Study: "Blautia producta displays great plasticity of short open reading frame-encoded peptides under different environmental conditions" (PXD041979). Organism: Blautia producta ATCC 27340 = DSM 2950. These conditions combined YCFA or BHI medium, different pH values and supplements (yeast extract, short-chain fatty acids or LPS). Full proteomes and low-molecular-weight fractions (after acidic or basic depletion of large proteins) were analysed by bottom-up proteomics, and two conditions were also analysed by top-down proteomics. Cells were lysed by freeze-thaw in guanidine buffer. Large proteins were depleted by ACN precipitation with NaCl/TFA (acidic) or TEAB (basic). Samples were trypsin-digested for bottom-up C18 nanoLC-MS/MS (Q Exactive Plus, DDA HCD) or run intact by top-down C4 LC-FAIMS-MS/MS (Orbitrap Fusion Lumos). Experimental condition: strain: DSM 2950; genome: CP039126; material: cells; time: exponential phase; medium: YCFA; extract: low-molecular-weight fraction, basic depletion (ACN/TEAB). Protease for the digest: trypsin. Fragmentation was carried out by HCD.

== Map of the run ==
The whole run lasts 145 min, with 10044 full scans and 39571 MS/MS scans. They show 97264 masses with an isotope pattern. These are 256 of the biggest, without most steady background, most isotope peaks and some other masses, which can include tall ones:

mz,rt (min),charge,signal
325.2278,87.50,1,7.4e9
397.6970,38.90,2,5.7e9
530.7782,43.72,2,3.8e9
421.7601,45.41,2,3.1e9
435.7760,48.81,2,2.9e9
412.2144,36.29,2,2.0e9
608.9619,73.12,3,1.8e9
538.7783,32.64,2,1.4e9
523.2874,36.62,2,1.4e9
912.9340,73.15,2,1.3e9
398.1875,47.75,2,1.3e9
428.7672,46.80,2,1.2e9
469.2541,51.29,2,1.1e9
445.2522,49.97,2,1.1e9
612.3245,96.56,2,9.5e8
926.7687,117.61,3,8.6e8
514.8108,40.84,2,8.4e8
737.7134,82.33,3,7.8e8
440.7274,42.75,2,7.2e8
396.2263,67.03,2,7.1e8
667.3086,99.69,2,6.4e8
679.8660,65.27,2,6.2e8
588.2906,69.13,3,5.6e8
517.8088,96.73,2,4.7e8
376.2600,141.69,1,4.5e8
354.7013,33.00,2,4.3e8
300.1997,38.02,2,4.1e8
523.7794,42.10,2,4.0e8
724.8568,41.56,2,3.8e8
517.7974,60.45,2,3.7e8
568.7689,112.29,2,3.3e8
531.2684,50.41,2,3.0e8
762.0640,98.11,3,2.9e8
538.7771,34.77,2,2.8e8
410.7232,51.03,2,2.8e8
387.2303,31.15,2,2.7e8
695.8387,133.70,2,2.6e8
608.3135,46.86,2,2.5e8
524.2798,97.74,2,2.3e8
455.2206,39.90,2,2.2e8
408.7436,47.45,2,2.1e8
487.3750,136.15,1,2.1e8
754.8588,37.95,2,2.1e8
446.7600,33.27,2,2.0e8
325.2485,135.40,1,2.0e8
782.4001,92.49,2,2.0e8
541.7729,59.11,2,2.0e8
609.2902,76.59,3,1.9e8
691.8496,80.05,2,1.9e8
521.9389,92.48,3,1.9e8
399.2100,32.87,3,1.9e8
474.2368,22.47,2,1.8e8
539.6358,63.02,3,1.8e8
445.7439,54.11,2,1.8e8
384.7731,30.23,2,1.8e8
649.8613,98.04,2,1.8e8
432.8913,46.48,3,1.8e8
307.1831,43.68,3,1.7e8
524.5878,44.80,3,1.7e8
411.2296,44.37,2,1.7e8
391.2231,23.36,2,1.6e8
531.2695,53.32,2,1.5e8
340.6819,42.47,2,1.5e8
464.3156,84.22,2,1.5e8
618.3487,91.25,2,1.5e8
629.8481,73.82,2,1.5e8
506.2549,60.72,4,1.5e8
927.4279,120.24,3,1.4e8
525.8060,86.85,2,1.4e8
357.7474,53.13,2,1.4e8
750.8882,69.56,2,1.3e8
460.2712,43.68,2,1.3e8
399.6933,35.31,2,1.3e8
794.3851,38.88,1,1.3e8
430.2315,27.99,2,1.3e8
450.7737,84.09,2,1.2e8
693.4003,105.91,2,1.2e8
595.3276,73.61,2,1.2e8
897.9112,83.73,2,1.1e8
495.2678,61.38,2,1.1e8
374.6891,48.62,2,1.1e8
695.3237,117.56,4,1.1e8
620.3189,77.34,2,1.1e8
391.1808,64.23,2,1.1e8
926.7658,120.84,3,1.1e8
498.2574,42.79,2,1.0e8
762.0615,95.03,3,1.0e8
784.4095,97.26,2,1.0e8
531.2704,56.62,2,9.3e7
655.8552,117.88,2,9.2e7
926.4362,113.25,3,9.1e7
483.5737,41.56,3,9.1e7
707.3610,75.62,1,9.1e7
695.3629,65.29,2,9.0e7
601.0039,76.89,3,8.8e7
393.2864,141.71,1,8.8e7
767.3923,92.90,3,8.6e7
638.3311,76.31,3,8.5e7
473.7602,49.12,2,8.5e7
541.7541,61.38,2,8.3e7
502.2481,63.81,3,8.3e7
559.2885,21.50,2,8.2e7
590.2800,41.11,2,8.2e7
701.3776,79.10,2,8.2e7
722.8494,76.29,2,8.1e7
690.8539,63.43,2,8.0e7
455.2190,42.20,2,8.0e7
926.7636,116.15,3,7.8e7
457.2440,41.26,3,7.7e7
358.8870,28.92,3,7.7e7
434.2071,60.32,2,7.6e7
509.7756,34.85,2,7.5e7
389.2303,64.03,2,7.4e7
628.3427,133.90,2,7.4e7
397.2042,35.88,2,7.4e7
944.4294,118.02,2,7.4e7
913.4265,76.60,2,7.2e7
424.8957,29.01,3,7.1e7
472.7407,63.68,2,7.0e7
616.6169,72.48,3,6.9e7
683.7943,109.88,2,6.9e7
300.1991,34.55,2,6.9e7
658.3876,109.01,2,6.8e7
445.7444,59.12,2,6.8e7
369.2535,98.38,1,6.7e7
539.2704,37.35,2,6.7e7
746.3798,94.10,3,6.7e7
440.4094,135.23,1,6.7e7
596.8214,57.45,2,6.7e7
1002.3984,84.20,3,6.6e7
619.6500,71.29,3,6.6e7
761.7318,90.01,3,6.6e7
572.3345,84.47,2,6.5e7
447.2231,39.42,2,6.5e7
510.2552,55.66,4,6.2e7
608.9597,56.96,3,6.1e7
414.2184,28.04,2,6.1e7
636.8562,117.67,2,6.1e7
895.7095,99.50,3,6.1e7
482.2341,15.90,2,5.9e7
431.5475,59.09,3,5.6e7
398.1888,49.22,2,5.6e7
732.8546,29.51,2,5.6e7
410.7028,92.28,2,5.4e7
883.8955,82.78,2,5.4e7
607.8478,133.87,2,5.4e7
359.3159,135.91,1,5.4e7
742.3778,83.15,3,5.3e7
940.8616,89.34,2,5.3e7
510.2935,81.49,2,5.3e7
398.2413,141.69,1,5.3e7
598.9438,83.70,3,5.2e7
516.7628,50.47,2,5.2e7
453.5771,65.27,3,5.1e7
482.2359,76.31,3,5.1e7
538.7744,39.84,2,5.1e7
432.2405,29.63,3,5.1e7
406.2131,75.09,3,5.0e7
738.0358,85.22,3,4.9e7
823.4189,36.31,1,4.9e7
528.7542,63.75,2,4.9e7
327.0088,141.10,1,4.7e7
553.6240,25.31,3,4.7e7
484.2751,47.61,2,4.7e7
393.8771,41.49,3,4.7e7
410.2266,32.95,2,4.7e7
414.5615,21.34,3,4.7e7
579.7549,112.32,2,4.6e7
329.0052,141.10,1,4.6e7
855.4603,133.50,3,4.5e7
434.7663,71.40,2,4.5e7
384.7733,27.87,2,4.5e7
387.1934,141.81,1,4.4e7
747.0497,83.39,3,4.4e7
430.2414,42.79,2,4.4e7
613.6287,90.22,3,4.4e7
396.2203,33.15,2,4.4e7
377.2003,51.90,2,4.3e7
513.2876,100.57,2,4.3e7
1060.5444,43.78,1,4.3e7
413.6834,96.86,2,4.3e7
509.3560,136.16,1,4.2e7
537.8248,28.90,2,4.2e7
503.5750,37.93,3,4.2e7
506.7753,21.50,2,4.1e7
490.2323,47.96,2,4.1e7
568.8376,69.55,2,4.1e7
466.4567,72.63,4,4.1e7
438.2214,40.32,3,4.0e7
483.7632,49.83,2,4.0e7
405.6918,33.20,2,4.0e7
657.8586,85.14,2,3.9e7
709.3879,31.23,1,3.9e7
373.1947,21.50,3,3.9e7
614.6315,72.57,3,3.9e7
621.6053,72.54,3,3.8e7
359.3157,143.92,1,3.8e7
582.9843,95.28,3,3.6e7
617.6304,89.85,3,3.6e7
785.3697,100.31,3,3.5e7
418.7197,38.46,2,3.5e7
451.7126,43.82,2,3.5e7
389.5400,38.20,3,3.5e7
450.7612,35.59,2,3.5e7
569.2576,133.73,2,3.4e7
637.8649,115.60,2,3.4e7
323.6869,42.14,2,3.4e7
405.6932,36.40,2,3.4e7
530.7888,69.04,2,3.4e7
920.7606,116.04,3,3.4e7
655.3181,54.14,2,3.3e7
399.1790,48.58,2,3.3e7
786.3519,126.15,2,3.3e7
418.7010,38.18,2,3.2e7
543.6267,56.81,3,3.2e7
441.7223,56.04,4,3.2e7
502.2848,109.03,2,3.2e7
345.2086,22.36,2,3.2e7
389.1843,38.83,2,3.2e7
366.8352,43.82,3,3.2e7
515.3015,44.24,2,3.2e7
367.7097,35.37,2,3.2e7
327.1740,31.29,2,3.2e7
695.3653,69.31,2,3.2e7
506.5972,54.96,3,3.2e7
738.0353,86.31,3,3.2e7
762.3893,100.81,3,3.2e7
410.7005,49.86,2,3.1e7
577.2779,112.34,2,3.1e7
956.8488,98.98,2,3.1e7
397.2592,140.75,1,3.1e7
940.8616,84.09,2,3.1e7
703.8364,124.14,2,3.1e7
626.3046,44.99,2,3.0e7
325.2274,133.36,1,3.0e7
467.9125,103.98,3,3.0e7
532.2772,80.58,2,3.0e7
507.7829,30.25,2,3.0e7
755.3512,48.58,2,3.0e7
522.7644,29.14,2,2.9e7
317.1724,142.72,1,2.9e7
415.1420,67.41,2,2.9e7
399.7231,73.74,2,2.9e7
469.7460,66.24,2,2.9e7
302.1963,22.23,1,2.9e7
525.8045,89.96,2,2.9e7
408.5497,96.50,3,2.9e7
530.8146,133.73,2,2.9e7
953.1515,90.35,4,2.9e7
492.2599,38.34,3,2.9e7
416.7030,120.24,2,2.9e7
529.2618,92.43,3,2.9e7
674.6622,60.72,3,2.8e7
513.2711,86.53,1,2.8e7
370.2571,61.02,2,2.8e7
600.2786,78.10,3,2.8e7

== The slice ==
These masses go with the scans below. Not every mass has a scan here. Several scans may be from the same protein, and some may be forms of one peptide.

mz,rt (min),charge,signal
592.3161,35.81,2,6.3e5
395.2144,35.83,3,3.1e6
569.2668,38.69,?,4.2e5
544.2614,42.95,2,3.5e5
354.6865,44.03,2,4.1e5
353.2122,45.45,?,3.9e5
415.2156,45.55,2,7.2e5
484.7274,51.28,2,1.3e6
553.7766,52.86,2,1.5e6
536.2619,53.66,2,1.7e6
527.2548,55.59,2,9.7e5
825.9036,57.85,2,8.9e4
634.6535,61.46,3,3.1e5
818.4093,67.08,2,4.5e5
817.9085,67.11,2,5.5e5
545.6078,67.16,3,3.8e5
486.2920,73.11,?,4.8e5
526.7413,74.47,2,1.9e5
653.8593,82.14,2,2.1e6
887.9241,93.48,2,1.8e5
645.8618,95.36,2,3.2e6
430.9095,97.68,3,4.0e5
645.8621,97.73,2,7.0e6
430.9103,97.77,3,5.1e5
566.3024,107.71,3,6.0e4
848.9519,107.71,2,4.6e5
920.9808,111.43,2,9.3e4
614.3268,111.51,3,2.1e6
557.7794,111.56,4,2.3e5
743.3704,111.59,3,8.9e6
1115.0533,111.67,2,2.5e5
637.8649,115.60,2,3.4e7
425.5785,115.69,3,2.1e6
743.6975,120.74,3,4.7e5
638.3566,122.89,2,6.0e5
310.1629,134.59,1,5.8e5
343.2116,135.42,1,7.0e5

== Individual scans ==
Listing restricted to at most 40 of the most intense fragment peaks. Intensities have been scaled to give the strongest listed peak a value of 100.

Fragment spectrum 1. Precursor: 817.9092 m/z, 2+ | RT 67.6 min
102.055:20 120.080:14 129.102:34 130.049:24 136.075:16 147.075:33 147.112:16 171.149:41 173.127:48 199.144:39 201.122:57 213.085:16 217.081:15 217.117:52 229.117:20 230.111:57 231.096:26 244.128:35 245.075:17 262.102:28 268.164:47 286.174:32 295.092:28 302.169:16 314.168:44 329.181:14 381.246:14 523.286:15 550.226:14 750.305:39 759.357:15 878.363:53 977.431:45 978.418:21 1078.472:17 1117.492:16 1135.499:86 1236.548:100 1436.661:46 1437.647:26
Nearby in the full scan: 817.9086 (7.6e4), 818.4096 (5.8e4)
Proposed sequence: VVSITGTVQAEDMER (secure)
Source protein: Cyclase (GXM18_00040, A0ABX6J5C7)
Peak identities:
ion	m/z
immonium E	102.055
a2+	171.149
int(SI-CO)	173.127
b2+	199.144
int(SI)	201.122
int(ED-CO)	217.081
int(ED)	245.075
b3-H2O+	268.164
b3+	286.174
int(SIT)	302.169
int(TVQ)	329.181
b4-H2O+	381.246
y4+	550.226
y6+	750.305
y14-H2O++	759.357
y7+	878.363
y8+	977.431
y9+	1078.472
y10-H2O+	1117.492
y10+	1135.499
y11+	1236.548
y13+	1436.661

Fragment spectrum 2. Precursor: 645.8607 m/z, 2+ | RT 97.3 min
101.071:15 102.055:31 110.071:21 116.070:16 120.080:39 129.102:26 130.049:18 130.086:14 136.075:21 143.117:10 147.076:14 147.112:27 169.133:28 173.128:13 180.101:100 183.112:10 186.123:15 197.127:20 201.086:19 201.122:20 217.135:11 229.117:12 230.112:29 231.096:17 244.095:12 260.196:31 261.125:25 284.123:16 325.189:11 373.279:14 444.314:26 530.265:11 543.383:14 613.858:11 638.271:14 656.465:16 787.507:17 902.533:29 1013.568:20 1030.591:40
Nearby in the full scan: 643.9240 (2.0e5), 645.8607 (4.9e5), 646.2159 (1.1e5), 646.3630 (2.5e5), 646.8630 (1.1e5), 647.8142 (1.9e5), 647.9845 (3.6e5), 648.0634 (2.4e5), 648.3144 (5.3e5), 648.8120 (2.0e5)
Proposed sequence: LM[Oxidation]QDMLVAILK (secure)
Source protein: Uncharacterized protein (GXM18_17650, A0ABX6JER7)
Peak identities:
ion	m/z
immonium Q	101.071
y1-H2O+	129.102
y1-NH3+	130.086
y1+	147.112
b2-CH4SO+	197.127
y2+	260.196
b2+	261.125
y3+	373.279
y4+	444.314
y5+	543.383
prec-CH4SO++	613.858
y6+	656.465
y7+	787.507
y8+	902.533
y9-NH3+	1013.568
y9+	1030.591

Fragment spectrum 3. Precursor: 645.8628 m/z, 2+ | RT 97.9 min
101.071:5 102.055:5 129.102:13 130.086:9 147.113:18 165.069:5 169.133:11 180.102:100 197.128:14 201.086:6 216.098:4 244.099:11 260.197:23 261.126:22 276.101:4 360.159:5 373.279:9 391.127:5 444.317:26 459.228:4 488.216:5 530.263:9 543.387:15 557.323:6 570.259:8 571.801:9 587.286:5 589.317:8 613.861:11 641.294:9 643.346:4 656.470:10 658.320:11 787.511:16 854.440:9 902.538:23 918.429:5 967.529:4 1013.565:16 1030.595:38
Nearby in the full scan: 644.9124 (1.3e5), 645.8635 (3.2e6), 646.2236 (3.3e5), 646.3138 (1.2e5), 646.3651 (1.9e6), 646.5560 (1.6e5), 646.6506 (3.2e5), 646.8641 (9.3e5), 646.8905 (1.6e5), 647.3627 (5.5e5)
Same precursor as scan 2. Shared peaks include that scan's y2+, y3+, y4+, y5+, y6+, y7+, y8+ and y9+.
Proposed sequence: LM[Oxidation]QDMLVAILK (secure)
Source protein: Uncharacterized protein (GXM18_17650, A0ABX6JER7)
Peak identities:
ion	m/z
immonium Q	101.071
y1-H2O+	129.102
y1-NH3+	130.086
y1+	147.113
b2-CH4SO+	197.128
y2+	260.197
b2+	261.126
int(M[Oxidation]Q)	276.101
int(DML)	360.159
y3+	373.279
int(M[Oxidation]QD)	391.127
y4+	444.317
int(DMLV)	459.228
int(QDML)	488.216
y5+	543.387
y10-CH4SO++	557.323
y10++	589.317
prec-CH4SO++	613.861
y6+	656.470
y7+	787.511
b8-CH4SO+	854.440
y8+	902.538
b9-CH4SO+	967.529
y9-NH3+	1013.565
y9+	1030.595

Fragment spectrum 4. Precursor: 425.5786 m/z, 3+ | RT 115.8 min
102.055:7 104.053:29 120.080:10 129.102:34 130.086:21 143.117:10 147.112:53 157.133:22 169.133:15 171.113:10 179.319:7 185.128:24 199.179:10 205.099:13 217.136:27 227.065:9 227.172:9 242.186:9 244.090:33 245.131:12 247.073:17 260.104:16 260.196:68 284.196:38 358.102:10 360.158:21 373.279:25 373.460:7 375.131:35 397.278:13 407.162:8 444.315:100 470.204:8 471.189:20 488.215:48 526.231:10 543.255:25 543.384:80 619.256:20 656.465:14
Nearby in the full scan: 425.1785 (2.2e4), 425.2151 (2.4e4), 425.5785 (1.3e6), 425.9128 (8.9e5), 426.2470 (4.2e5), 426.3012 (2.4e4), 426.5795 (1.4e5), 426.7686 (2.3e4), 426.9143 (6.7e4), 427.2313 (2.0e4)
Against scan 2, this peptide measures about 15.99 Da lighter. Recurring here: scan 2's y1+, y2+, y3+, y4+, y5+ and y6+. Shifted by that mass: that scan's b2+ to 245.131.
Proposed sequence: LMQDMLVAILK (secure)
Source protein: Uncharacterized protein (GXM18_17650, A0ABX6JER7)
Peak identities:
ion	m/z
immonium M	104.053
y1-H2O+	129.102
y1-NH3+	130.086
int(VA-CO)	143.117
y1+	147.112
int(AI-CO)	157.133
int(VA)	171.113
int(AI)	185.128
int(IL-CO)	199.179
a2+	217.136
int(IL)	227.172
y2-H2O+	242.186
int(QD)	244.090
b2+	245.131
int(DM)	247.073
int(MQ)	260.104
y2+	260.196
int(LVA)	284.196
int(DML)	360.158
y3+	373.279
int(MQD)	375.131
int(LVAI)	397.278
y4+	444.315
b4-H2O+	470.204
b4-NH3+	471.189
b4+	488.215
y5+	543.384
b5+	619.256
y6+	656.465

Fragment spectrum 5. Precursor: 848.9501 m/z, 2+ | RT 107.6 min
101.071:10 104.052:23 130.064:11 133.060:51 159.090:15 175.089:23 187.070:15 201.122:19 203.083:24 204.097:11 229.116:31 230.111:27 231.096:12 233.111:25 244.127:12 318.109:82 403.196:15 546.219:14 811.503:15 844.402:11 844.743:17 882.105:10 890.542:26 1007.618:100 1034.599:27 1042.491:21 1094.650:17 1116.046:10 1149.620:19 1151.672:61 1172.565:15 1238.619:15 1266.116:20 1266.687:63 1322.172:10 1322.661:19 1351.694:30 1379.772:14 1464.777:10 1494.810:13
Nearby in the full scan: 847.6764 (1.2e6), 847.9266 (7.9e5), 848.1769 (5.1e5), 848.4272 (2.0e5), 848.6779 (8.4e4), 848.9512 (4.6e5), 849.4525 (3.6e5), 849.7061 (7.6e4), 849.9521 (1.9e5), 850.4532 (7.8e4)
Proposed sequence: MADLDGSPVRPVLLDV (secure)
Source protein: Cyclase (GXM18_00040, A0ABX6J5C7)
Peak identities:
ion	m/z
immonium M	104.052
a2+	175.089
int(AD)	187.070
int(DL-CO)	201.122
b2+	203.083
int(DL)	229.116
y2+	233.111
b3+	318.109
b5+	546.219
y7+	811.503
y9+	1007.618
b10+	1042.491
y10+	1094.650
y11+	1151.672
b12+	1238.619
y12+	1266.687
b13+	1351.694
y13+	1379.772
b14+	1464.777
y14+	1494.810

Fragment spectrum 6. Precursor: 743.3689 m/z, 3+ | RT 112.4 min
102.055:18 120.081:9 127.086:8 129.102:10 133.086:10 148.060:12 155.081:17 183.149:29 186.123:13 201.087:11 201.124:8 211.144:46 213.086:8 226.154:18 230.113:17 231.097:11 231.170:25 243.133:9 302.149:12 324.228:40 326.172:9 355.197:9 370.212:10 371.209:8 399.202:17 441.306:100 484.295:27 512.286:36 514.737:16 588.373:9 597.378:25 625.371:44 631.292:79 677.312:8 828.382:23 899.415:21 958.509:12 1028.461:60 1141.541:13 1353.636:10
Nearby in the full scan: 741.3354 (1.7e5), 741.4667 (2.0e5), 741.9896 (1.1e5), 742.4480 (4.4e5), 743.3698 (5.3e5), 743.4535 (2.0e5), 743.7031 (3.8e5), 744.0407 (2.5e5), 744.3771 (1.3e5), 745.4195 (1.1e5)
Proposed sequence: NRLEDAEAELETLLPKEEE (probable)
Source protein: Uncharacterized protein (GXM18_17650, A0ABX6JER7)
Peak identities:
ion	m/z
immonium E	102.055
y1+	148.060
int(LLP)	324.228
int(PKE)	355.197
b9++	514.737
y5+	631.292
b12-H2O++	677.312
b7+	828.382
b8+	899.415
y8+	958.509
b9+	1028.461
b10+	1141.541
b12-H2O+	1353.636

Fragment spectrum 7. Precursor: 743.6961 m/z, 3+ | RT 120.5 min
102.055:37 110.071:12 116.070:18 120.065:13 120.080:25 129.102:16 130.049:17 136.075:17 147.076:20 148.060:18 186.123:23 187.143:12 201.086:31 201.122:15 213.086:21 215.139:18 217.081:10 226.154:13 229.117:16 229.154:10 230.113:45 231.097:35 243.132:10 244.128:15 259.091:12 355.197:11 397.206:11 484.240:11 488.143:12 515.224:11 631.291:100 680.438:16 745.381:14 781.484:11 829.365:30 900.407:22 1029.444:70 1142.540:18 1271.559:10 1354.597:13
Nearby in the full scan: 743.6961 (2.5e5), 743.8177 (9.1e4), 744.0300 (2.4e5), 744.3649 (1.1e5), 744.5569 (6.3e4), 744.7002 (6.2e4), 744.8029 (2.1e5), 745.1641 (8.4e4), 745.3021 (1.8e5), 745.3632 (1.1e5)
Against scan 6, this peptide measures about 0.98 Da heavier. Recurring here: that scan's y1+ and y5+. Moved by the same mass, divided by the ion's charge: scan 6's b7+ to 829.365, b8+ to 900.407, b9+ to 1029.444, b9++ to 515.224, b10+ to 1142.540.
Proposed sequence: N[Deamidated]RLEDAEAELETLLPKEEE (probable)
Source protein: Uncharacterized protein (GXM18_17650, A0ABX6JER7)
Peak identities:
ion	m/z
immonium E	102.055
y1-H2O+	130.049
y1+	148.060
y2-H2O+	259.091
int(PKE)	355.197
int(PKEE)	484.240
b9++	515.224
y5+	631.291
b7+	829.365
b8+	900.407
b9+	1029.444
b10+	1142.540
b11+	1271.559
b12-H2O+	1354.597

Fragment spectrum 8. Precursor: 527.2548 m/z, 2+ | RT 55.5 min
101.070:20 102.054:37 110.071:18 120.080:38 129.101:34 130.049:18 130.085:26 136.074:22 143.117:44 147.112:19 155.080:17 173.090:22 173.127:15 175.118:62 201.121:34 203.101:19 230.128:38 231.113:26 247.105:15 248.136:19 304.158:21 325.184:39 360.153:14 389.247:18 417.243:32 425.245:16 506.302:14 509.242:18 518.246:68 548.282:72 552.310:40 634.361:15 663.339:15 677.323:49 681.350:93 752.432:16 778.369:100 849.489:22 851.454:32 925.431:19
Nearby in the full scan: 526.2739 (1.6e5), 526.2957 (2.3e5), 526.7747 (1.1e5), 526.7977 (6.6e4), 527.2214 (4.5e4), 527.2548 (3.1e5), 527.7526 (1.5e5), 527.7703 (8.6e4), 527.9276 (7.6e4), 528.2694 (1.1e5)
Proposed sequence: QFTEMIER (secure)
Source protein: Methylglyoxal synthase (mgsA_3, A0ABZ0UHN1)
Peak identities:
ion	m/z
a1+	101.070
immonium E	102.054
immonium F	120.080
y1+	175.118
a2+	248.136
y2+	304.158
b3-NH3+	360.153
y3+	417.243
prec-H2O++	518.246
y4+	548.282
y5+	677.323
y6+	778.369
y7+	925.431
Looks chimeric with: EAGIEYTIR, 2+, precursor 526.27. Ions: y3+ 389.247, y4+ 552.310, y5+ 681.350, y7+ 851.454

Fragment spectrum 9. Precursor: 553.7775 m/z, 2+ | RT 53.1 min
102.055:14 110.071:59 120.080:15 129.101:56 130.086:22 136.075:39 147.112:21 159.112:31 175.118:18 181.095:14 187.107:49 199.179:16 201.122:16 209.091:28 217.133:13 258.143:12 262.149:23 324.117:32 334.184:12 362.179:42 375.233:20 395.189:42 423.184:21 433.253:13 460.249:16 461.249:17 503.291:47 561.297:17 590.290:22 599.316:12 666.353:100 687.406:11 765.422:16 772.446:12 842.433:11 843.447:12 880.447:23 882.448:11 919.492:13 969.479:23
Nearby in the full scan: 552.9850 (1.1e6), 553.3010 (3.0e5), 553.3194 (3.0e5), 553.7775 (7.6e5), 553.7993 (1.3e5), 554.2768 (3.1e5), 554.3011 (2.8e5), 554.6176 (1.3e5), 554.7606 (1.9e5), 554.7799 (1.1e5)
Proposed sequence: EPDVYQISR (secure)
Source protein: Methylglyoxal synthase (mgsA_3, A0ABZ0UHN1)
Peak identities:
ion	m/z
a1+	102.055
immonium Y	136.075
y1+	175.118
b2-H2O+	209.091
y2+	262.149
b3-H2O+	324.117
y3+	375.233
b4-H2O+	423.184
y4+	503.291
y5+	666.353
y6+	765.422
y7+	880.447

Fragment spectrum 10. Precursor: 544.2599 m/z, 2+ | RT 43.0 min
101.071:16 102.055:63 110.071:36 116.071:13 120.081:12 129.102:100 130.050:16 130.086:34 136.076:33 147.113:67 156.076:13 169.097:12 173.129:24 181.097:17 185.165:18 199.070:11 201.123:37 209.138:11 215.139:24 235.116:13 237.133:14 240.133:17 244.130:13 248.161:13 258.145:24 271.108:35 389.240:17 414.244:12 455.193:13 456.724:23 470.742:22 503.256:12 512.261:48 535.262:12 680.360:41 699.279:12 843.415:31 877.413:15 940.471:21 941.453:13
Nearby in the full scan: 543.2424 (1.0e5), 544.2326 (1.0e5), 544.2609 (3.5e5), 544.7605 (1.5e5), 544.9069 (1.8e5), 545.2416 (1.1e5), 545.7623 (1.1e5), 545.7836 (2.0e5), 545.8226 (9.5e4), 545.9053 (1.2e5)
Proposed sequence: M[Oxidation]PYYQIEK (secure)
Source protein: Cyclase (GXM18_00040, A0ABX6J5C7)
Peak identities:
ion	m/z
immonium Q	101.071
immonium E	102.055
y1-H2O+	129.102
y1-NH3+	130.086
immonium Y	136.076
y1+	147.113
b2-CH4SO+	181.097
y2-H2O+	258.145
y3+	389.240
int(YYQ)	455.193
y7++	470.742
prec-CH4SO++	512.261
y5+	680.360
b5+	699.279
y6+	843.415
b7-CH4SO+	877.413
y7+	940.471

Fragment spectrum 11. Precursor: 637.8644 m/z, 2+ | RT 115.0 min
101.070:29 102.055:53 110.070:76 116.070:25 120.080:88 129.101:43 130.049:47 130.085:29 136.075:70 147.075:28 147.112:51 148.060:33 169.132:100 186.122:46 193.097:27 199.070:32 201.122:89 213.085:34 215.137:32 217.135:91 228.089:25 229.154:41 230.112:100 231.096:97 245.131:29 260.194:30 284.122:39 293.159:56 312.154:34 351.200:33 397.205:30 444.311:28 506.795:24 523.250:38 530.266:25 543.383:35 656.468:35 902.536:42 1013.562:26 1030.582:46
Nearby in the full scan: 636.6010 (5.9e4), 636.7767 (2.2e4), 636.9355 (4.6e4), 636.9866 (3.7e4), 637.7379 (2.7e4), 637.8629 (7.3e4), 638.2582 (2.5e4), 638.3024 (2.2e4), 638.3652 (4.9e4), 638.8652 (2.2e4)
Same neutral mass as scan 4, at another charge. Shared peaks include scan 4's b2+, y1+, y2+, y4+, y5+ and y6+.
Proposed sequence: LMQDMLVAILK (secure)
Source protein: Uncharacterized protein (GXM18_17650, A0ABX6JER7)
Peak identities:
ion	m/z
immonium Q	101.070
y1-H2O+	129.101
y1-NH3+	130.085
y1+	147.112
a2+	217.135
b2+	245.131
y2+	260.194
y4+	444.311
y9-H2O++	506.795
y5+	543.383
y6+	656.468
y8+	902.536
y9-NH3+	1013.562
y9+	1030.582

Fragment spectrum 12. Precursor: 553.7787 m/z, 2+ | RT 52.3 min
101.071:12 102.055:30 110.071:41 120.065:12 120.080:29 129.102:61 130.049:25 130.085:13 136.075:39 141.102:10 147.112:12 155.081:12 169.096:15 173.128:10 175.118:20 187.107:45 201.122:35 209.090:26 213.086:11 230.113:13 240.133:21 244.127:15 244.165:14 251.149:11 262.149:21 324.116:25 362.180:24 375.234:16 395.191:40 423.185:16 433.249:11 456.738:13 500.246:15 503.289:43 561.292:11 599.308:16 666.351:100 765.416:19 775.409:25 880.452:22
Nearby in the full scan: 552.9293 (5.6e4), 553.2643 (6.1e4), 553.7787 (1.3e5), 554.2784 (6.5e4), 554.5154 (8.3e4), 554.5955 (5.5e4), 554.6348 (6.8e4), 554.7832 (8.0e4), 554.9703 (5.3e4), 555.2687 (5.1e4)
The same precursor as scan 9. The peaks in common include scan 9's y1+, y2+, y3+, y4+, y5+, y6+ and y7+.
Proposed sequence: EPDVYQISR (secure)
Source protein: Methylglyoxal synthase (mgsA_3, A0ABZ0UHN1)
Peak identities:
ion	m/z
immonium Q	101.071
a1+	102.055
immonium Y	136.075
y1+	175.118
b2-H2O+	209.090
y2+	262.149
b3-H2O+	324.116
y3+	375.234
b4-H2O+	423.185
y4+	503.289
y5+	666.351
y6+	765.416
y7+	880.452

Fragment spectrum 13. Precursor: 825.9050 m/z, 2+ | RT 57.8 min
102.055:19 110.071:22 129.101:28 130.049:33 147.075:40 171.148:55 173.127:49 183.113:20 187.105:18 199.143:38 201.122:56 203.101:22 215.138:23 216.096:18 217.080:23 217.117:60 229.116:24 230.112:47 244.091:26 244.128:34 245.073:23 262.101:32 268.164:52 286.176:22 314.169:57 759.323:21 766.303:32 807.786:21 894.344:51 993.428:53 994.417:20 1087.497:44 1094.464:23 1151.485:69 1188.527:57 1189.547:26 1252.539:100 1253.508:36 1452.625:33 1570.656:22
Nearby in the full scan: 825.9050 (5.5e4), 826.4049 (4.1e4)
Compared with scan 1, this peptide measures about 15.99 Da heavier. Shared peaks include scan 1's b2+ and b3+. Moved by the same mass: scan 1's y6+ to 766.303, y7+ to 894.344, y8+ to 993.428, y9+ to 1094.464, y10+ to 1151.485.
Proposed sequence: VVSITGTVQAEDM[Oxidation]ER (secure)
Source protein: Cyclase (GXM18_00040, A0ABX6J5C7)
Peak identities:
ion	m/z
immonium E	102.055
a2+	171.148
b2+	199.143
b3-H2O+	268.164
b3+	286.176
y6+	766.303
y7+	894.344
y8+	993.428
y10-CH4SO+	1087.497
y9+	1094.464
y10+	1151.485
y11+	1252.539

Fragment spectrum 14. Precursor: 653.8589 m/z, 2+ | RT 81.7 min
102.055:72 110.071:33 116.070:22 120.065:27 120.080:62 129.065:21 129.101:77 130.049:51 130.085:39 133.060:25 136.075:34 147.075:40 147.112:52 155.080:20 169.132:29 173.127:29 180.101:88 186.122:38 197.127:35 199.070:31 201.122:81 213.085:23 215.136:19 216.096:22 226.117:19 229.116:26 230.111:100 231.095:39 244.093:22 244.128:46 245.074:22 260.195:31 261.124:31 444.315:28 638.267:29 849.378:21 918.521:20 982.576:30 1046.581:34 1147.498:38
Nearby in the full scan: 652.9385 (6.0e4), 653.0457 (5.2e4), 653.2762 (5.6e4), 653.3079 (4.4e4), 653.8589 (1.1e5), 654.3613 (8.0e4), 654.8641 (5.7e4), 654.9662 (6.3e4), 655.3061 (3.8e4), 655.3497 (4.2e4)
Relative to scan 3, the neutral mass is about 15.99 Da heavier. The peaks in common include that scan's b2+, y1+, y2+ and y4+. Shifted by that mass: scan 3's y8+ to 918.521, y9+ to 1046.581.
Proposed sequence: LM[Oxidation]QDM[Oxidation]LVAILK (secure)
Source protein: Uncharacterized protein (GXM18_17650, A0ABX6JER7)
Peak identities:
ion	m/z
y1-H2O+	129.101
y1-NH3+	130.085
y1+	147.112
b2-CH4SO+	197.127
y2+	260.195
b2+	261.124
y4+	444.315
y8+	918.521
y9+	1046.581

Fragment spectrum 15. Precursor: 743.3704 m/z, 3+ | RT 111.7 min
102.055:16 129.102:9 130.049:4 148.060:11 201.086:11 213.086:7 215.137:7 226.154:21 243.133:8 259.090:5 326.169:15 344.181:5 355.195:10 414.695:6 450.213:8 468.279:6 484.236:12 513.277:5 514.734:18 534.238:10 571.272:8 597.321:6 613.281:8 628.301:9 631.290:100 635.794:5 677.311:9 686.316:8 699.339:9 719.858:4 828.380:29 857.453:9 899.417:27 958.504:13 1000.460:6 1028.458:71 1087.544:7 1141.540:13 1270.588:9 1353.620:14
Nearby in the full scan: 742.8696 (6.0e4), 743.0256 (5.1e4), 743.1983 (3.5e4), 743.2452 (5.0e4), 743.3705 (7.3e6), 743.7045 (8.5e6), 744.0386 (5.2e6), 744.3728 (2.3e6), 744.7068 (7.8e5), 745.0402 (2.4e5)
The same precursor as scan 6. Recurring here: scan 6's b7+, b8+, b9+, b9++, b10+, y1+, y5+ and y8+.
Proposed sequence: NRLEDAEAELETLLPKEEE (secure)
Source protein: Uncharacterized protein (GXM18_17650, A0ABX6JER7)
Peak identities:
ion	m/z
immonium E	102.055
y1-H2O+	130.049
y1+	148.060
int(AE)	201.086
int(TL)	215.137
int(PK)	226.154
int(LE)	243.133
y2-H2O+	259.090
int(LET-H2O)	326.169
int(LET)	344.181
int(PKE)	355.195
b7++	414.695
b8++	450.213
int(LPKE)	468.279
int(PKEE)	484.236
b4+	513.277
b9++	514.734
y4+	534.238
b10++	571.272
y5-H2O+	613.281
b5+	628.301
y5+	631.290
b11++	635.794
b12-H2O++	677.311
b12++	686.316
b6+	699.339
b7+	828.380
y7+	857.453
b8+	899.417
y8+	958.504
a9+	1000.460
b9+	1028.458
y9+	1087.544
b10+	1141.540
b11+	1270.588
b12-H2O+	1353.620

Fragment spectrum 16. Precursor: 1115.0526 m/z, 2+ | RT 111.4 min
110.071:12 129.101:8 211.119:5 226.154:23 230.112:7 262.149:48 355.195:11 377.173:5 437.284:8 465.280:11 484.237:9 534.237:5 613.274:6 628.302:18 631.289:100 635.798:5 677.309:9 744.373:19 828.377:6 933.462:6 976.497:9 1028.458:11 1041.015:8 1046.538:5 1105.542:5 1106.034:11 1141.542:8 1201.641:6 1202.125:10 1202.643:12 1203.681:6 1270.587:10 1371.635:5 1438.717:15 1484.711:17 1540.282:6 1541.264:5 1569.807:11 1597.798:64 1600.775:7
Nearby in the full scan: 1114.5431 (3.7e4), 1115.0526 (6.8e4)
Proposed sequence: NRLEDAEAELETLLPKEEE isolated at M+1 (secure)
Source protein: Uncharacterized protein (GXM18_17650, A0ABX6JER7)
Peak identities:
ion	m/z
int(PK)	226.154
int(PKE)	355.195
int(PKEE)	484.237
y4+	534.237
y5-H2O+	613.274
b5+	628.302
y5+	631.289
b11++	635.798
b12-H2O++	677.309
y6+	744.373
b7+	828.377
b17++	976.497
b9+	1028.458
b18++	1041.015
prec-H2O++	1105.542
prec-NH3++	1106.034
b10+	1141.542
b11+	1270.587
b12+	1371.635
b13+	1484.711
a14+	1569.807
b14+	1597.798
y14+	1600.775

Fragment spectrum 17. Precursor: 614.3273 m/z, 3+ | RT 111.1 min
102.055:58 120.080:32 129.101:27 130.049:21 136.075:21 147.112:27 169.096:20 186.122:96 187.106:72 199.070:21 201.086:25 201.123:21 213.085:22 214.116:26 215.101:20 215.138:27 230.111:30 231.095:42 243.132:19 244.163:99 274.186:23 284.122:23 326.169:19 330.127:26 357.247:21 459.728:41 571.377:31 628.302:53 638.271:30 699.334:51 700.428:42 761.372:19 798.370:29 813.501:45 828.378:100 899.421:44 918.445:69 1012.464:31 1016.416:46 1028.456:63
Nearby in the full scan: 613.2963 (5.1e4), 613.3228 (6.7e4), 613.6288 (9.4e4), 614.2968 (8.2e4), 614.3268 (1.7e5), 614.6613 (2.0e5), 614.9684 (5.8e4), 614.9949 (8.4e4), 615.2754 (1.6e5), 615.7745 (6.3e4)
Relative to scan 6, this peptide measures about 387.12 Da lighter. The peaks in common include scan 6's b7+, b8+ and b9+. Moved by the same mass: that scan's y5+ to 244.163 (y2+ here), y8+ to 571.377 (y5+ here).
Proposed sequence: NRLEDAEAELETLLPK (secure)
Source protein: Uncharacterized protein (GXM18_17650, A0ABX6JER7)
Peak identities:
ion	m/z
immonium E	102.055
y1-H2O+	129.101
y1+	147.112
y2+	244.163
int(EAE)	330.127
y3+	357.247
y5+	571.377
b5+	628.302
b6+	699.334
y7+	813.501
b7+	828.378
b8+	899.421
b9+	1028.456

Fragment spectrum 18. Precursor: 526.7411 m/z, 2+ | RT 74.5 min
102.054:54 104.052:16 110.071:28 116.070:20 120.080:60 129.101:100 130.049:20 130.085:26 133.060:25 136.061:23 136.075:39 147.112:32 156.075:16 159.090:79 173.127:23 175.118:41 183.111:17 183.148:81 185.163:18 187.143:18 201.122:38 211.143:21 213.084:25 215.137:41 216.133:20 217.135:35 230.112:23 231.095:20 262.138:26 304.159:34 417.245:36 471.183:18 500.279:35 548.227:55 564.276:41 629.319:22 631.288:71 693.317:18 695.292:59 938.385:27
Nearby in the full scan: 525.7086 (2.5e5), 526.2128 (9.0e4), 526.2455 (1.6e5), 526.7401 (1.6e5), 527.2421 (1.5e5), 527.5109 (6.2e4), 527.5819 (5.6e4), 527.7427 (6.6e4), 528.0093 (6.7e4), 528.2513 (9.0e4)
Compared with scan 8, this peptide measures about 1.03 Da lighter. The peaks in common include scan 8's y1+, y2+ and y3+.
Proposed sequence: [Gln->pyro-Glu]-QFTEM[Oxidation]IER (secure)
Source protein: Methylglyoxal synthase (mgsA_3, A0ABZ0UHN1)
Peak identities:
ion	m/z
immonium E	102.054
immonium M	104.052
immonium F	120.080
y1+	175.118
y2+	304.159
y3+	417.245
b4-H2O+	471.183
y4-CH4SO+	500.279
y4+	564.276
y5-CH4SO+	629.319
y5+	693.317

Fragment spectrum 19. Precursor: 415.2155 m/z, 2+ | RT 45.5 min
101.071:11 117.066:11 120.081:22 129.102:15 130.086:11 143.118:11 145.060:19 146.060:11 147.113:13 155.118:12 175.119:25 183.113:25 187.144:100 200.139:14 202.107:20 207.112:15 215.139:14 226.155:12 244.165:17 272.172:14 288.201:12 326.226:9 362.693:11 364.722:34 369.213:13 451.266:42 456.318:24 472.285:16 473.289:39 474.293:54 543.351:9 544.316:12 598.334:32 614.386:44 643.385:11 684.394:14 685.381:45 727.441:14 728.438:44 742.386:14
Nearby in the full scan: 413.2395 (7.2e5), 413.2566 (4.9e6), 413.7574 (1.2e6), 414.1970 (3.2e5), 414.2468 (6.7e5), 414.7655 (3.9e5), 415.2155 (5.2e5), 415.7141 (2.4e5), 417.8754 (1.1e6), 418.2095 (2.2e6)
Proposed sequence: SGSFYLR (secure)
Source protein: Holliday junction resolvase (GXM18_08050, A0ABX6JHQ6)
Peak identities:
ion	m/z
a2+	117.066
immonium F	120.081
b2+	145.060
y1+	175.119
y2+	288.201
y6-H2O++	362.693
y3+	451.266
y4+	598.334
y6+	742.386

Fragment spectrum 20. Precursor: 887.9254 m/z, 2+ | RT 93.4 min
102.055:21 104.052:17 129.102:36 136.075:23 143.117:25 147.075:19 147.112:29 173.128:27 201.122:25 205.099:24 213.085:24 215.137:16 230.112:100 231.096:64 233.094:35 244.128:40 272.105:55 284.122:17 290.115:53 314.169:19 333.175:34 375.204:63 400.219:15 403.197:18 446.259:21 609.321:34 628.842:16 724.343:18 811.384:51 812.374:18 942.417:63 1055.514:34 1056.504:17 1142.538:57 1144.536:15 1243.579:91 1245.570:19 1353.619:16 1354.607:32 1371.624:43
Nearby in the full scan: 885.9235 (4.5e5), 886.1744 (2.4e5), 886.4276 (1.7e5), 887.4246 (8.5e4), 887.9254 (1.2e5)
Proposed sequence: MTGIQTSLMSDYLGEK isolated at M+1 (secure)
Source protein: XRE family transcriptional regulator (E5259_27365, A0A7G5N294)
Peak identities:
ion	m/z
immonium E	102.055
immonium M	104.052
y1-H2O+	129.102
immonium Y	136.075
y1+	147.112
int(SL-CO)	173.128
int(SL)	201.122
a2+	205.099
int(QT)	230.112
b2+	233.094
b3-H2O+	272.105
b3+	290.115
y3+	333.175
a4+	375.204
int(TGIQ)	400.219
b4+	403.197
y4+	446.259
y5+	609.321
y6+	724.343
y7+	811.384
y8+	942.417
y9+	1055.514
y10+	1142.538
y11+	1243.579
y12-H2O+	1353.619
y12-NH3+	1354.607
y12+	1371.624

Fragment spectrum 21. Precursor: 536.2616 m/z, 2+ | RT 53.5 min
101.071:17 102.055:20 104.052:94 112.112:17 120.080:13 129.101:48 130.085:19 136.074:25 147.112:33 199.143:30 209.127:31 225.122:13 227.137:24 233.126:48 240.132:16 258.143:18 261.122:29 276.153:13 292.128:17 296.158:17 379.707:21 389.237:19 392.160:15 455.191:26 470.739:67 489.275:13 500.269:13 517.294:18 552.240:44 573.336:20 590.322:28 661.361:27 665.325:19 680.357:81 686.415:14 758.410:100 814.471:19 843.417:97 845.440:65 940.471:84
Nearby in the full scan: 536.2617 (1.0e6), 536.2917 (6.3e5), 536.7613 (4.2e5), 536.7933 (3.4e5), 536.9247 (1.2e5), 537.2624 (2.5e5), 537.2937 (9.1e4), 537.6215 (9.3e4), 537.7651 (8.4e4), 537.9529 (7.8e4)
Compared with scan 10, this peptide measures about 16.00 Da lighter. Shared peaks include that scan's y1+, y3+, y5+, y6+, y7+ and y7++.
Proposed sequence: MPYYQIEK (secure)
Source protein: Cyclase (GXM18_00040, A0ABX6J5C7)
Peak identities:
ion	m/z
immonium Q	101.071
immonium E	102.055
immonium M	104.052
y1-H2O+	129.101
y1-NH3+	130.085
immonium Y	136.074
y1+	147.112
int(PY-CO)	233.126
y2-H2O+	258.143
int(PY)	261.122
y2+	276.153
int(YQ)	292.128
y3+	389.237
b3+	392.160
int(YYQ)	455.191
y7++	470.739
y4-NH3+	500.269
y4+	517.294
int(PYYQ)	552.240
int(PYYQI)	665.325
y5+	680.357
y6+	843.417
y7+	940.471

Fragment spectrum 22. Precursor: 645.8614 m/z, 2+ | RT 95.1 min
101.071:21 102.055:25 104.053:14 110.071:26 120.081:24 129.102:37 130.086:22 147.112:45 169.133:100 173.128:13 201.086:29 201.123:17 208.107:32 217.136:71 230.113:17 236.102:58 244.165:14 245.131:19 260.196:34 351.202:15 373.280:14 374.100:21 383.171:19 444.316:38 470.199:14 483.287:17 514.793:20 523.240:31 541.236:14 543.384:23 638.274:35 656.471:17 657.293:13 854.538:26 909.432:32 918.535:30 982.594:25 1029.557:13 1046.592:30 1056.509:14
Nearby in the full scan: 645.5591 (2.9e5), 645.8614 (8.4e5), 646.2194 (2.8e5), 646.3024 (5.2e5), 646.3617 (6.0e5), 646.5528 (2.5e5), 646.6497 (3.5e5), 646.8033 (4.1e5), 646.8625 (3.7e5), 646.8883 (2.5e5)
The same precursor as scan 2, but 2 min earlier. A modification may sit on another residue here, which would move the fragments between the two sites. Shared peaks include that scan's y1+, y2+, y3+, y4+, y5+ and y6+.
Proposed sequence: LMQDM[Oxidation]LVAILK (secure)
Source protein: Uncharacterized protein (GXM18_17650, A0ABX6JER7)
Peak identities:
ion	m/z
immonium Q	101.071
immonium M	104.053
y1-H2O+	129.102
y1-NH3+	130.086
y1+	147.112
a2+	217.136
b2+	245.131
y2+	260.196
y3+	373.280
y4+	444.316
b4-H2O+	470.199
y9-H2O++	514.793
y5+	543.384
y6+	656.471
y8-CH4SO+	854.538
y8+	918.535
y9-CH4SO+	982.594
y9-NH3+	1029.557
y9+	1046.592

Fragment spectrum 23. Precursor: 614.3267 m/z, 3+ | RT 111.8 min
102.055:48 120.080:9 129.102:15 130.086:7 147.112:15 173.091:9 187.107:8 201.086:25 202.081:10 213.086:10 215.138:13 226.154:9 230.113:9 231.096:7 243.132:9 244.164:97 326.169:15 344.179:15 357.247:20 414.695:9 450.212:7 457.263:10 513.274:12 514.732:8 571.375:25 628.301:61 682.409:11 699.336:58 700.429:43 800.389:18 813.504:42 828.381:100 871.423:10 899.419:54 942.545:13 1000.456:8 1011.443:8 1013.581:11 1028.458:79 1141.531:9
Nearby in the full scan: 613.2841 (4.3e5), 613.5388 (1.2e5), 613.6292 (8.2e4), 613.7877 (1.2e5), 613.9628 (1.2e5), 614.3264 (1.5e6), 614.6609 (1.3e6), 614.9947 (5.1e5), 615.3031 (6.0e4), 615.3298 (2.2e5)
Same precursor as scan 17. Shared peaks include that scan's b7+, b8+, b9+, y1+, y2+, y3+, y5+ and y7+.
Proposed sequence: NRLEDAEAELETLLPK (secure)
Source protein: Uncharacterized protein (GXM18_17650, A0ABX6JER7)
Peak identities:
ion	m/z
immonium E	102.055
y1-H2O+	129.102
y1-NH3+	130.086
y1+	147.112
int(AE-CO)	173.091
int(AE)	201.086
int(ET-H2O)	213.086
int(TL)	215.138
y2-H2O+	226.154
int(ET)	231.096
int(LE)	243.132
y2+	244.164
int(LET-H2O)	326.169
int(LET)	344.179
y3+	357.247
b7++	414.695
b8++	450.212
int(LETL)	457.263
b4+	513.274
b9++	514.732
y5+	571.375
b5+	628.301
y6-H2O+	682.409
b6+	699.336
a7+	800.389
y7+	813.504
b7+	828.381
a8+	871.423
b8+	899.419
y8+	942.545
y9+	1013.581
b9+	1028.458
b10+	1141.531

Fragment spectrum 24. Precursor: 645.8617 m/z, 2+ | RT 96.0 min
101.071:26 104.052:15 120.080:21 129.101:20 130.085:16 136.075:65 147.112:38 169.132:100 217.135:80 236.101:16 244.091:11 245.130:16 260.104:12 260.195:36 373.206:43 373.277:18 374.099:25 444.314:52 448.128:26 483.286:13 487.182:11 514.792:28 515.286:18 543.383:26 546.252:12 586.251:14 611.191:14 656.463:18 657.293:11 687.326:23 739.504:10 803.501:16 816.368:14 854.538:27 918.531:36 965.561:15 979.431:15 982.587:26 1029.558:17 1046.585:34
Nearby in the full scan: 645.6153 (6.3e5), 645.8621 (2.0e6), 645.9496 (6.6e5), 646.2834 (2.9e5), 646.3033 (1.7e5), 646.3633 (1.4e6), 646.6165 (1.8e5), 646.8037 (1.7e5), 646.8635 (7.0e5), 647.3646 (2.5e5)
The same precursor as scan 22. The peaks in common include scan 22's y1+, y2+, y3+, y4+, y5+, y6+, y8+ and y9+.
Proposed sequence: LMQDM[Oxidation]LVAILK (secure)
Source protein: Uncharacterized protein (GXM18_17650, A0ABX6JER7)
Peak identities:
ion	m/z
immonium Q	101.071
immonium M	104.052
y1-H2O+	129.101
y1-NH3+	130.085
y1+	147.112
a2+	217.135
int(QD)	244.091
b2+	245.130
int(MQ)	260.104
y2+	260.195
y3+	373.277
y4+	444.314
y9-H2O++	514.792
y9-NH3++	515.286
y5+	543.383
y6+	656.463
y7-CH4SO+	739.504
y7+	803.501
y8+	918.531
y9-CH4SO+	982.587
y9-NH3+	1029.558
y9+	1046.585

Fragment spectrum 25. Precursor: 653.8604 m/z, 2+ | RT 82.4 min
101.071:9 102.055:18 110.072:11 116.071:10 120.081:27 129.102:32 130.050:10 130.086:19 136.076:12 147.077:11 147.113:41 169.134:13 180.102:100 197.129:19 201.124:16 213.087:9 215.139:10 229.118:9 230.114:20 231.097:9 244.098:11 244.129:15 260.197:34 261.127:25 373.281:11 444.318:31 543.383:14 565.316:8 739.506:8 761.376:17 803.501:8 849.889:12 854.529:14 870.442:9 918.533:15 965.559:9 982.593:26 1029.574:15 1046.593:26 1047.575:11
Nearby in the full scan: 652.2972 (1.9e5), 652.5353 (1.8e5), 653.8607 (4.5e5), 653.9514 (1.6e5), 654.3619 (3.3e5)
The same precursor as scan 14. Shared peaks include scan 14's b2+, y1+, y2+, y4+, y8+ and y9+.
Proposed sequence: LM[Oxidation]QDM[Oxidation]LVAILK (secure)
Source protein: Uncharacterized protein (GXM18_17650, A0ABX6JER7)
Peak identities:
ion	m/z
immonium Q	101.071
y1-H2O+	129.102
y1-NH3+	130.086
y1+	147.113
b2-CH4SO+	197.129
y2+	260.197
b2+	261.127
y3+	373.281
y4+	444.318
y5+	543.383
y7-CH4SO+	739.506
y7+	803.501
y8-CH4SO+	854.529
b8-CH4SO+	870.442
y8+	918.533
y9-CH4SO+	982.593
y9-NH3+	1029.574
y9+	1046.593

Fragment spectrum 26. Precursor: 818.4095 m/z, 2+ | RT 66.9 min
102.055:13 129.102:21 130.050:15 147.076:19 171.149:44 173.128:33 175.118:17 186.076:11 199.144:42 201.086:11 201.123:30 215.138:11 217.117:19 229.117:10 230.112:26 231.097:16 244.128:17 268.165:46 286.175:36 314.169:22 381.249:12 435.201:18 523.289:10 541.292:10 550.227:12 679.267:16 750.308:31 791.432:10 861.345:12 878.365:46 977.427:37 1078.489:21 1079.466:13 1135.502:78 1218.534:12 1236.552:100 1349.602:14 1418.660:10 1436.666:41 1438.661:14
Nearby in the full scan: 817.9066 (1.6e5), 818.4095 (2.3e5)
Proposed sequence: VVSITGTVQAEDMER isolated at M+1 (secure)
Source protein: Cyclase (GXM18_00040, A0ABX6J5C7)
Peak identities:
ion	m/z
immonium E	102.055
a2+	171.149
int(SI-CO)	173.128
y1+	175.118
b2+	199.144
int(AE)	201.086
int(SI)	201.123
int(IT)	215.138
b3-H2O+	268.165
b3+	286.175
b4-H2O+	381.249
y3+	435.201
y4+	550.227
y5+	679.267
y6+	750.308
y7-NH3+	861.345
y7+	878.365
y8+	977.427
y9+	1078.489
y10+	1135.502
y11-H2O+	1218.534
y11+	1236.552
y13-H2O+	1418.660
y13+	1436.666

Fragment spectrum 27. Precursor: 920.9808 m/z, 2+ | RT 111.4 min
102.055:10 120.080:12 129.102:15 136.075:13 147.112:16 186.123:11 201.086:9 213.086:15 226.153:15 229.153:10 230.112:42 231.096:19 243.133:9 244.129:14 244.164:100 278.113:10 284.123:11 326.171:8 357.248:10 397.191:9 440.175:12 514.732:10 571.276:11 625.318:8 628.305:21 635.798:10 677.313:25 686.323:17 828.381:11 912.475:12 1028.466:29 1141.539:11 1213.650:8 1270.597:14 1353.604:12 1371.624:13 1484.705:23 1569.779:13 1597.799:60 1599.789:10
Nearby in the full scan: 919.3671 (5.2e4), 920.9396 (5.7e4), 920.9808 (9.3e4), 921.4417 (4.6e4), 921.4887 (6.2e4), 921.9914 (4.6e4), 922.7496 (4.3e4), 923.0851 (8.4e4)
The same neutral mass as scan 23, in a different charge state and at about the same time. Shared peaks include scan 23's b5+, b7+, b9+, b9++, b10+, y1+, y2+ and y3+.
Proposed sequence: NRLEDAEAELETLLPK (probable)
Source protein: Uncharacterized protein (GXM18_17650, A0ABX6JER7)
Peak identities:
ion	m/z
immonium E	102.055
y1-H2O+	129.102
y1+	147.112
int(AE)	201.086
int(ET-H2O)	213.086
y2-H2O+	226.153
int(ET)	231.096
int(LE)	243.133
y2+	244.164
y3+	357.248
b9++	514.732
b10++	571.276
b5+	628.305
b11++	635.798
b12-H2O++	677.313
b12++	686.323
b7+	828.381
prec-NH3++	912.475
b9+	1028.466
b10+	1141.539
y11+	1213.650
b11+	1270.597
b12-H2O+	1353.604
b12+	1371.624
b13+	1484.705
b14+	1597.799

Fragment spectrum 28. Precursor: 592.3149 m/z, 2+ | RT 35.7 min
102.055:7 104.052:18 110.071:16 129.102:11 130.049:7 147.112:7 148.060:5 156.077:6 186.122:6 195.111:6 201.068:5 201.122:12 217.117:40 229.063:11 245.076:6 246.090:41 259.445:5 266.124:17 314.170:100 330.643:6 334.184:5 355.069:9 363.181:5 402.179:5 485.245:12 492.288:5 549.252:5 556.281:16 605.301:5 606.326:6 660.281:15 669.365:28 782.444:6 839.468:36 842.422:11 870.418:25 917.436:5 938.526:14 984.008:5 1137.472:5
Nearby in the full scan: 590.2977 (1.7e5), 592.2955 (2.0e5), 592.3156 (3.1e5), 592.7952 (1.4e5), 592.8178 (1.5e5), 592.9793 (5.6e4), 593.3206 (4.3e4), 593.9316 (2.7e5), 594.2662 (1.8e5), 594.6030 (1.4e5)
Proposed sequence: MNVGIIAHNSK (secure)
Source protein: Methylglyoxal synthase (mgsA_3, A0ABZ0UHN1)
Peak identities:
ion	m/z
immonium M	104.052
immonium H	110.071
y1-H2O+	129.102
y1+	147.112
y2-NH3+	217.117
b2-NH3+	229.063
b2+	246.090
b4+	402.179
y4+	485.245
y5+	556.281
y6+	669.365
y7+	782.444
y8+	839.468

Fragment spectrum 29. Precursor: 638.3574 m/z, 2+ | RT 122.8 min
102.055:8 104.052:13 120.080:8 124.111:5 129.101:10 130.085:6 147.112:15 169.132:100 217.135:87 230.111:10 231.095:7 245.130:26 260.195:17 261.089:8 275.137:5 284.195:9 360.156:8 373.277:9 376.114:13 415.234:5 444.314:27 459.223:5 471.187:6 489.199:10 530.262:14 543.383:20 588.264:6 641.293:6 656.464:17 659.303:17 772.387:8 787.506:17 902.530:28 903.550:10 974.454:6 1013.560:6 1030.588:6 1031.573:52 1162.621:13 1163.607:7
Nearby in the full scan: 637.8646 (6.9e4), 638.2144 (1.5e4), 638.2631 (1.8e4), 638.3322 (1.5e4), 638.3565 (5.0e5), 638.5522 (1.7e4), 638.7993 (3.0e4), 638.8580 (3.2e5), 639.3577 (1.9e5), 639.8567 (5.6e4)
Compared with scan 11, the neutral mass is about 0.99 Da heavier. The peaks in common include scan 11's b2+, y1+, y2+, y4+, y5+, y6+ and y8+. Shifted by that mass: scan 11's y9+ to 1031.573.
Proposed sequence: LMQ[Deamidated]DMLVAILK (secure)
Source protein: Uncharacterized protein (GXM18_17650, A0ABX6JER7)
Peak identities:
ion	m/z
immonium M	104.052
y1-H2O+	129.101
y1-NH3+	130.085
y1+	147.112
a2+	217.135
b2+	245.130
y2+	260.195
int(MQ[Deamidated])	261.089
int(LVA)	284.195
int(DML)	360.156
y3+	373.277
int(MQ[Deamidated]D)	376.114
int(MLVA)	415.234
y4+	444.314
int(DMLV)	459.223
b4-H2O+	471.187
b4+	489.199
y5+	543.383
y6+	656.464
y7+	787.506
y8+	902.530
y9-H2O+	1013.560
y9+	1031.573
y10+	1162.621

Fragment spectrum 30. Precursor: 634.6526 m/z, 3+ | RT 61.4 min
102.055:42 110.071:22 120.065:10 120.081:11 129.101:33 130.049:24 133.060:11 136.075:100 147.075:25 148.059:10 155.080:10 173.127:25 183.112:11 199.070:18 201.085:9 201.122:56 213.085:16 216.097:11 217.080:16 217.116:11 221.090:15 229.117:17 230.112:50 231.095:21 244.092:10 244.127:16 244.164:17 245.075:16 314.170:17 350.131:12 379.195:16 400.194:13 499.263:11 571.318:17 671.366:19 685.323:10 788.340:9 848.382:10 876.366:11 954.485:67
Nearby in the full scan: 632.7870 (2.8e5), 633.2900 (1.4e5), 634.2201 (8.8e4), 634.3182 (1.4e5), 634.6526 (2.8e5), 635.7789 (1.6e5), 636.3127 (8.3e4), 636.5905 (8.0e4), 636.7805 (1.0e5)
Proposed sequence: YGEVYVHVPGEPTQTPK isolated at M+1 (probable)
Source protein: D-lyxose ketol-isomerase (GXM18_23710, A0ABX6JHH1)
Peak identities:
ion	m/z
immonium E	102.055
immonium H	110.071
y1-H2O+	129.101
immonium Y	136.075
b2+	221.090
y2+	244.164
b3+	350.131
int(YVH)	400.194
int(VYVH)	499.263
y6+	671.366
b7+	848.382
y9+	954.485

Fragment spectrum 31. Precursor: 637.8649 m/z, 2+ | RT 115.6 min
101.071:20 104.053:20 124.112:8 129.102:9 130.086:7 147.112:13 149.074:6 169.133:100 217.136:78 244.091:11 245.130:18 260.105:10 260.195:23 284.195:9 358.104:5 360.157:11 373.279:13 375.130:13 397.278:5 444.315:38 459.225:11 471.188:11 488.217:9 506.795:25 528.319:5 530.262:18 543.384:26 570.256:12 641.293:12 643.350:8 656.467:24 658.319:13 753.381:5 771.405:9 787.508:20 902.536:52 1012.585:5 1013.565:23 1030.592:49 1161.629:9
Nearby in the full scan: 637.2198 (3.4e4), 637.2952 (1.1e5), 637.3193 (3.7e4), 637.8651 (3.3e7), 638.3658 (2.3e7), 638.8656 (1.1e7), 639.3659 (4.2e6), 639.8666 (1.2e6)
Same precursor as scan 11. Recurring here: that scan's b2+, y1+, y2+, y4+, y5+, y6+, y8+ and y9+.
Proposed sequence: LMQDMLVAILK (secure)
Source protein: Uncharacterized protein (GXM18_17650, A0ABX6JER7)
Peak identities:
ion	m/z
immonium Q	101.071
immonium M	104.053
y1-H2O+	129.102
y1-NH3+	130.086
y1+	147.112
a2+	217.136
int(QD)	244.091
b2+	245.130
int(MQ)	260.105
y2+	260.195
int(LVA)	284.195
int(DML)	360.157
y3+	373.279
int(MQD)	375.130
int(LVAI)	397.278
y4+	444.315
int(DMLV)	459.225
b4-NH3+	471.188
b4+	488.217
y9-H2O++	506.795
y5+	543.384
y6+	656.467
y7+	787.508
y8+	902.536
y9-H2O+	1012.585
y9-NH3+	1013.565
y9+	1030.592
y10+	1161.629

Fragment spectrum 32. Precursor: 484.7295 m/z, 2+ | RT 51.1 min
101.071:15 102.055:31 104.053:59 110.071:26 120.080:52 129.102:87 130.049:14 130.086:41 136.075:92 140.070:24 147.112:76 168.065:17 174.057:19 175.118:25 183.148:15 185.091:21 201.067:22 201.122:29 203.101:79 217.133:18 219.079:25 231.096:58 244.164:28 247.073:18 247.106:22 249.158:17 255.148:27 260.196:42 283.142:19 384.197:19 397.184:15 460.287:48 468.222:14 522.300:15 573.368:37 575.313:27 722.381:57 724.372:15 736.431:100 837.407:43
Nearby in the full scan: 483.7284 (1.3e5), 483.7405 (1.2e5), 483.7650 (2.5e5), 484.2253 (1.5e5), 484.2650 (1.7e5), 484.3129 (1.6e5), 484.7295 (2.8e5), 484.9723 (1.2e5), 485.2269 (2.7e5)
Proposed sequence: MDFSNNLK (probable)
Source protein: XRE family transcriptional regulator (E5259_27365, A0A7G5N294)
Peak identities:
ion	m/z
immonium M	104.053
immonium F	120.080
y1-H2O+	129.102
y1-NH3+	130.086
y1+	147.112
a2+	219.079
b2+	247.073
y2+	260.196
y5+	575.313
y6+	722.381
y7+	837.407

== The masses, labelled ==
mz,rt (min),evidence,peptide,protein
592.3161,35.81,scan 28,MNVGIIAHNSK,Methylglyoxal synthase (A0ABZ0UHN1)
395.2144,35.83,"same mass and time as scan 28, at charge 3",MNVGIIAHNSK,Methylglyoxal synthase (A0ABZ0UHN1)
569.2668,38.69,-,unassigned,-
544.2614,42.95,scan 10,M[Oxidation]PYYQIEK,Cyclase (A0ABX6J5C7)
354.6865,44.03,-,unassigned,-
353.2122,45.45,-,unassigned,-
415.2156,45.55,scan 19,SGSFYLR,Holliday junction resolvase (A0ABX6JHQ6)
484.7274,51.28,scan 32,MDFSNNLK,XRE family transcriptional regulator (A0A7G5N294)
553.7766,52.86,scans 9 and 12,EPDVYQISR,Methylglyoxal synthase (A0ABZ0UHN1)
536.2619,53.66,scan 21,MPYYQIEK,Cyclase (A0ABX6J5C7)
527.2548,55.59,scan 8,QFTEMIER,Methylglyoxal synthase (A0ABZ0UHN1)
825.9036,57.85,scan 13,VVSITGTVQAEDM[Oxidation]ER,Cyclase (A0ABX6J5C7)
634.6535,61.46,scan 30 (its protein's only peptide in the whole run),YGEVYVHVPGEPTQTPK isolated at M+1,D-lyxose ketol-isomerase (A0ABX6JHH1) (rests on one peptide)
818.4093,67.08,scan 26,VVSITGTVQAEDMER isolated at M+1,Cyclase (A0ABX6J5C7)
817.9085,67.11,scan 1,VVSITGTVQAEDMER,Cyclase (A0ABX6J5C7)
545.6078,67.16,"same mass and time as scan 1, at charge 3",VVSITGTVQAEDMER,Cyclase (A0ABX6J5C7)
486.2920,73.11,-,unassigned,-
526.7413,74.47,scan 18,[Gln->pyro-Glu]-QFTEM[Oxidation]IER,Methylglyoxal synthase (A0ABZ0UHN1)
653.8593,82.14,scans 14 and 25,LM[Oxidation]QDM[Oxidation]LVAILK,Uncharacterized protein (A0ABX6JER7)
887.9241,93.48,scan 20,MTGIQTSLMSDYLGEK isolated at M+1,XRE family transcriptional regulator (A0A7G5N294)
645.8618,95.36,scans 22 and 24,LMQDM[Oxidation]LVAILK,Uncharacterized protein (A0ABX6JER7)
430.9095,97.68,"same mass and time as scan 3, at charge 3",LM[Oxidation]QDMLVAILK,Uncharacterized protein (A0ABX6JER7)
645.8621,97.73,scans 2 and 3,LM[Oxidation]QDMLVAILK,Uncharacterized protein (A0ABX6JER7)
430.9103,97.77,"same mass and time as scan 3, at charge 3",LM[Oxidation]QDMLVAILK,Uncharacterized protein (A0ABX6JER7)
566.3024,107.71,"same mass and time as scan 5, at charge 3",MADLDGSPVRPVLLDV,Cyclase (A0ABX6J5C7)
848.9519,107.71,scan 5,MADLDGSPVRPVLLDV,Cyclase (A0ABX6J5C7)
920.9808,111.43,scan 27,NRLEDAEAELETLLPK,Uncharacterized protein (A0ABX6JER7)
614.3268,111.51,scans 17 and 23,NRLEDAEAELETLLPK,Uncharacterized protein (A0ABX6JER7)
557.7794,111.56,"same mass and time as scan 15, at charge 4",NRLEDAEAELETLLPKEEE,Uncharacterized protein (A0ABX6JER7)
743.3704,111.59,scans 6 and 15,NRLEDAEAELETLLPKEEE,Uncharacterized protein (A0ABX6JER7)
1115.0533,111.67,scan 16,NRLEDAEAELETLLPKEEE isolated at M+1,Uncharacterized protein (A0ABX6JER7)
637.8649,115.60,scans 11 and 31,LMQDMLVAILK,Uncharacterized protein (A0ABX6JER7)
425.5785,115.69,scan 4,LMQDMLVAILK,Uncharacterized protein (A0ABX6JER7)
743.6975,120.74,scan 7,N[Deamidated]RLEDAEAELETLLPKEEE,Uncharacterized protein (A0ABX6JER7)
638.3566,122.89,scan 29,LMQ[Deamidated]DMLVAILK,Uncharacterized protein (A0ABX6JER7)
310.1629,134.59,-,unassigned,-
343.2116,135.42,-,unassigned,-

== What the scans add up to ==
- Scans 1, 5, 10, 13, 21 and 26: 3 peptides of Cyclase (GXM18_00040, A0ABX6J5C7). These scans cover residues 28-35, 81-95 and 178-193 of its 193 residues.
- Scans 2, 3, 4, 6, 7, 11, 14, 15, 16, 17, 22, 23, 24, 25, 27, 29 and 31: 3 peptides of Uncharacterized protein (GXM18_17650, A0ABX6JER7). These scans cover residues 63-92 of its 92 residues.
- Scans 8, 9, 12, 18 and 28: 3 peptides of Methylglyoxal synthase (mgsA_3, A0ABZ0UHN1). These scans cover residues 1-11, 62-69 and 88-96 of its 130 residues.
- Scans 20 and 32: 2 peptides of XRE family transcriptional regulator (E5259_27365, A0A7G5N294). These scans cover residues 1-8 and 24-39 of its 128 residues.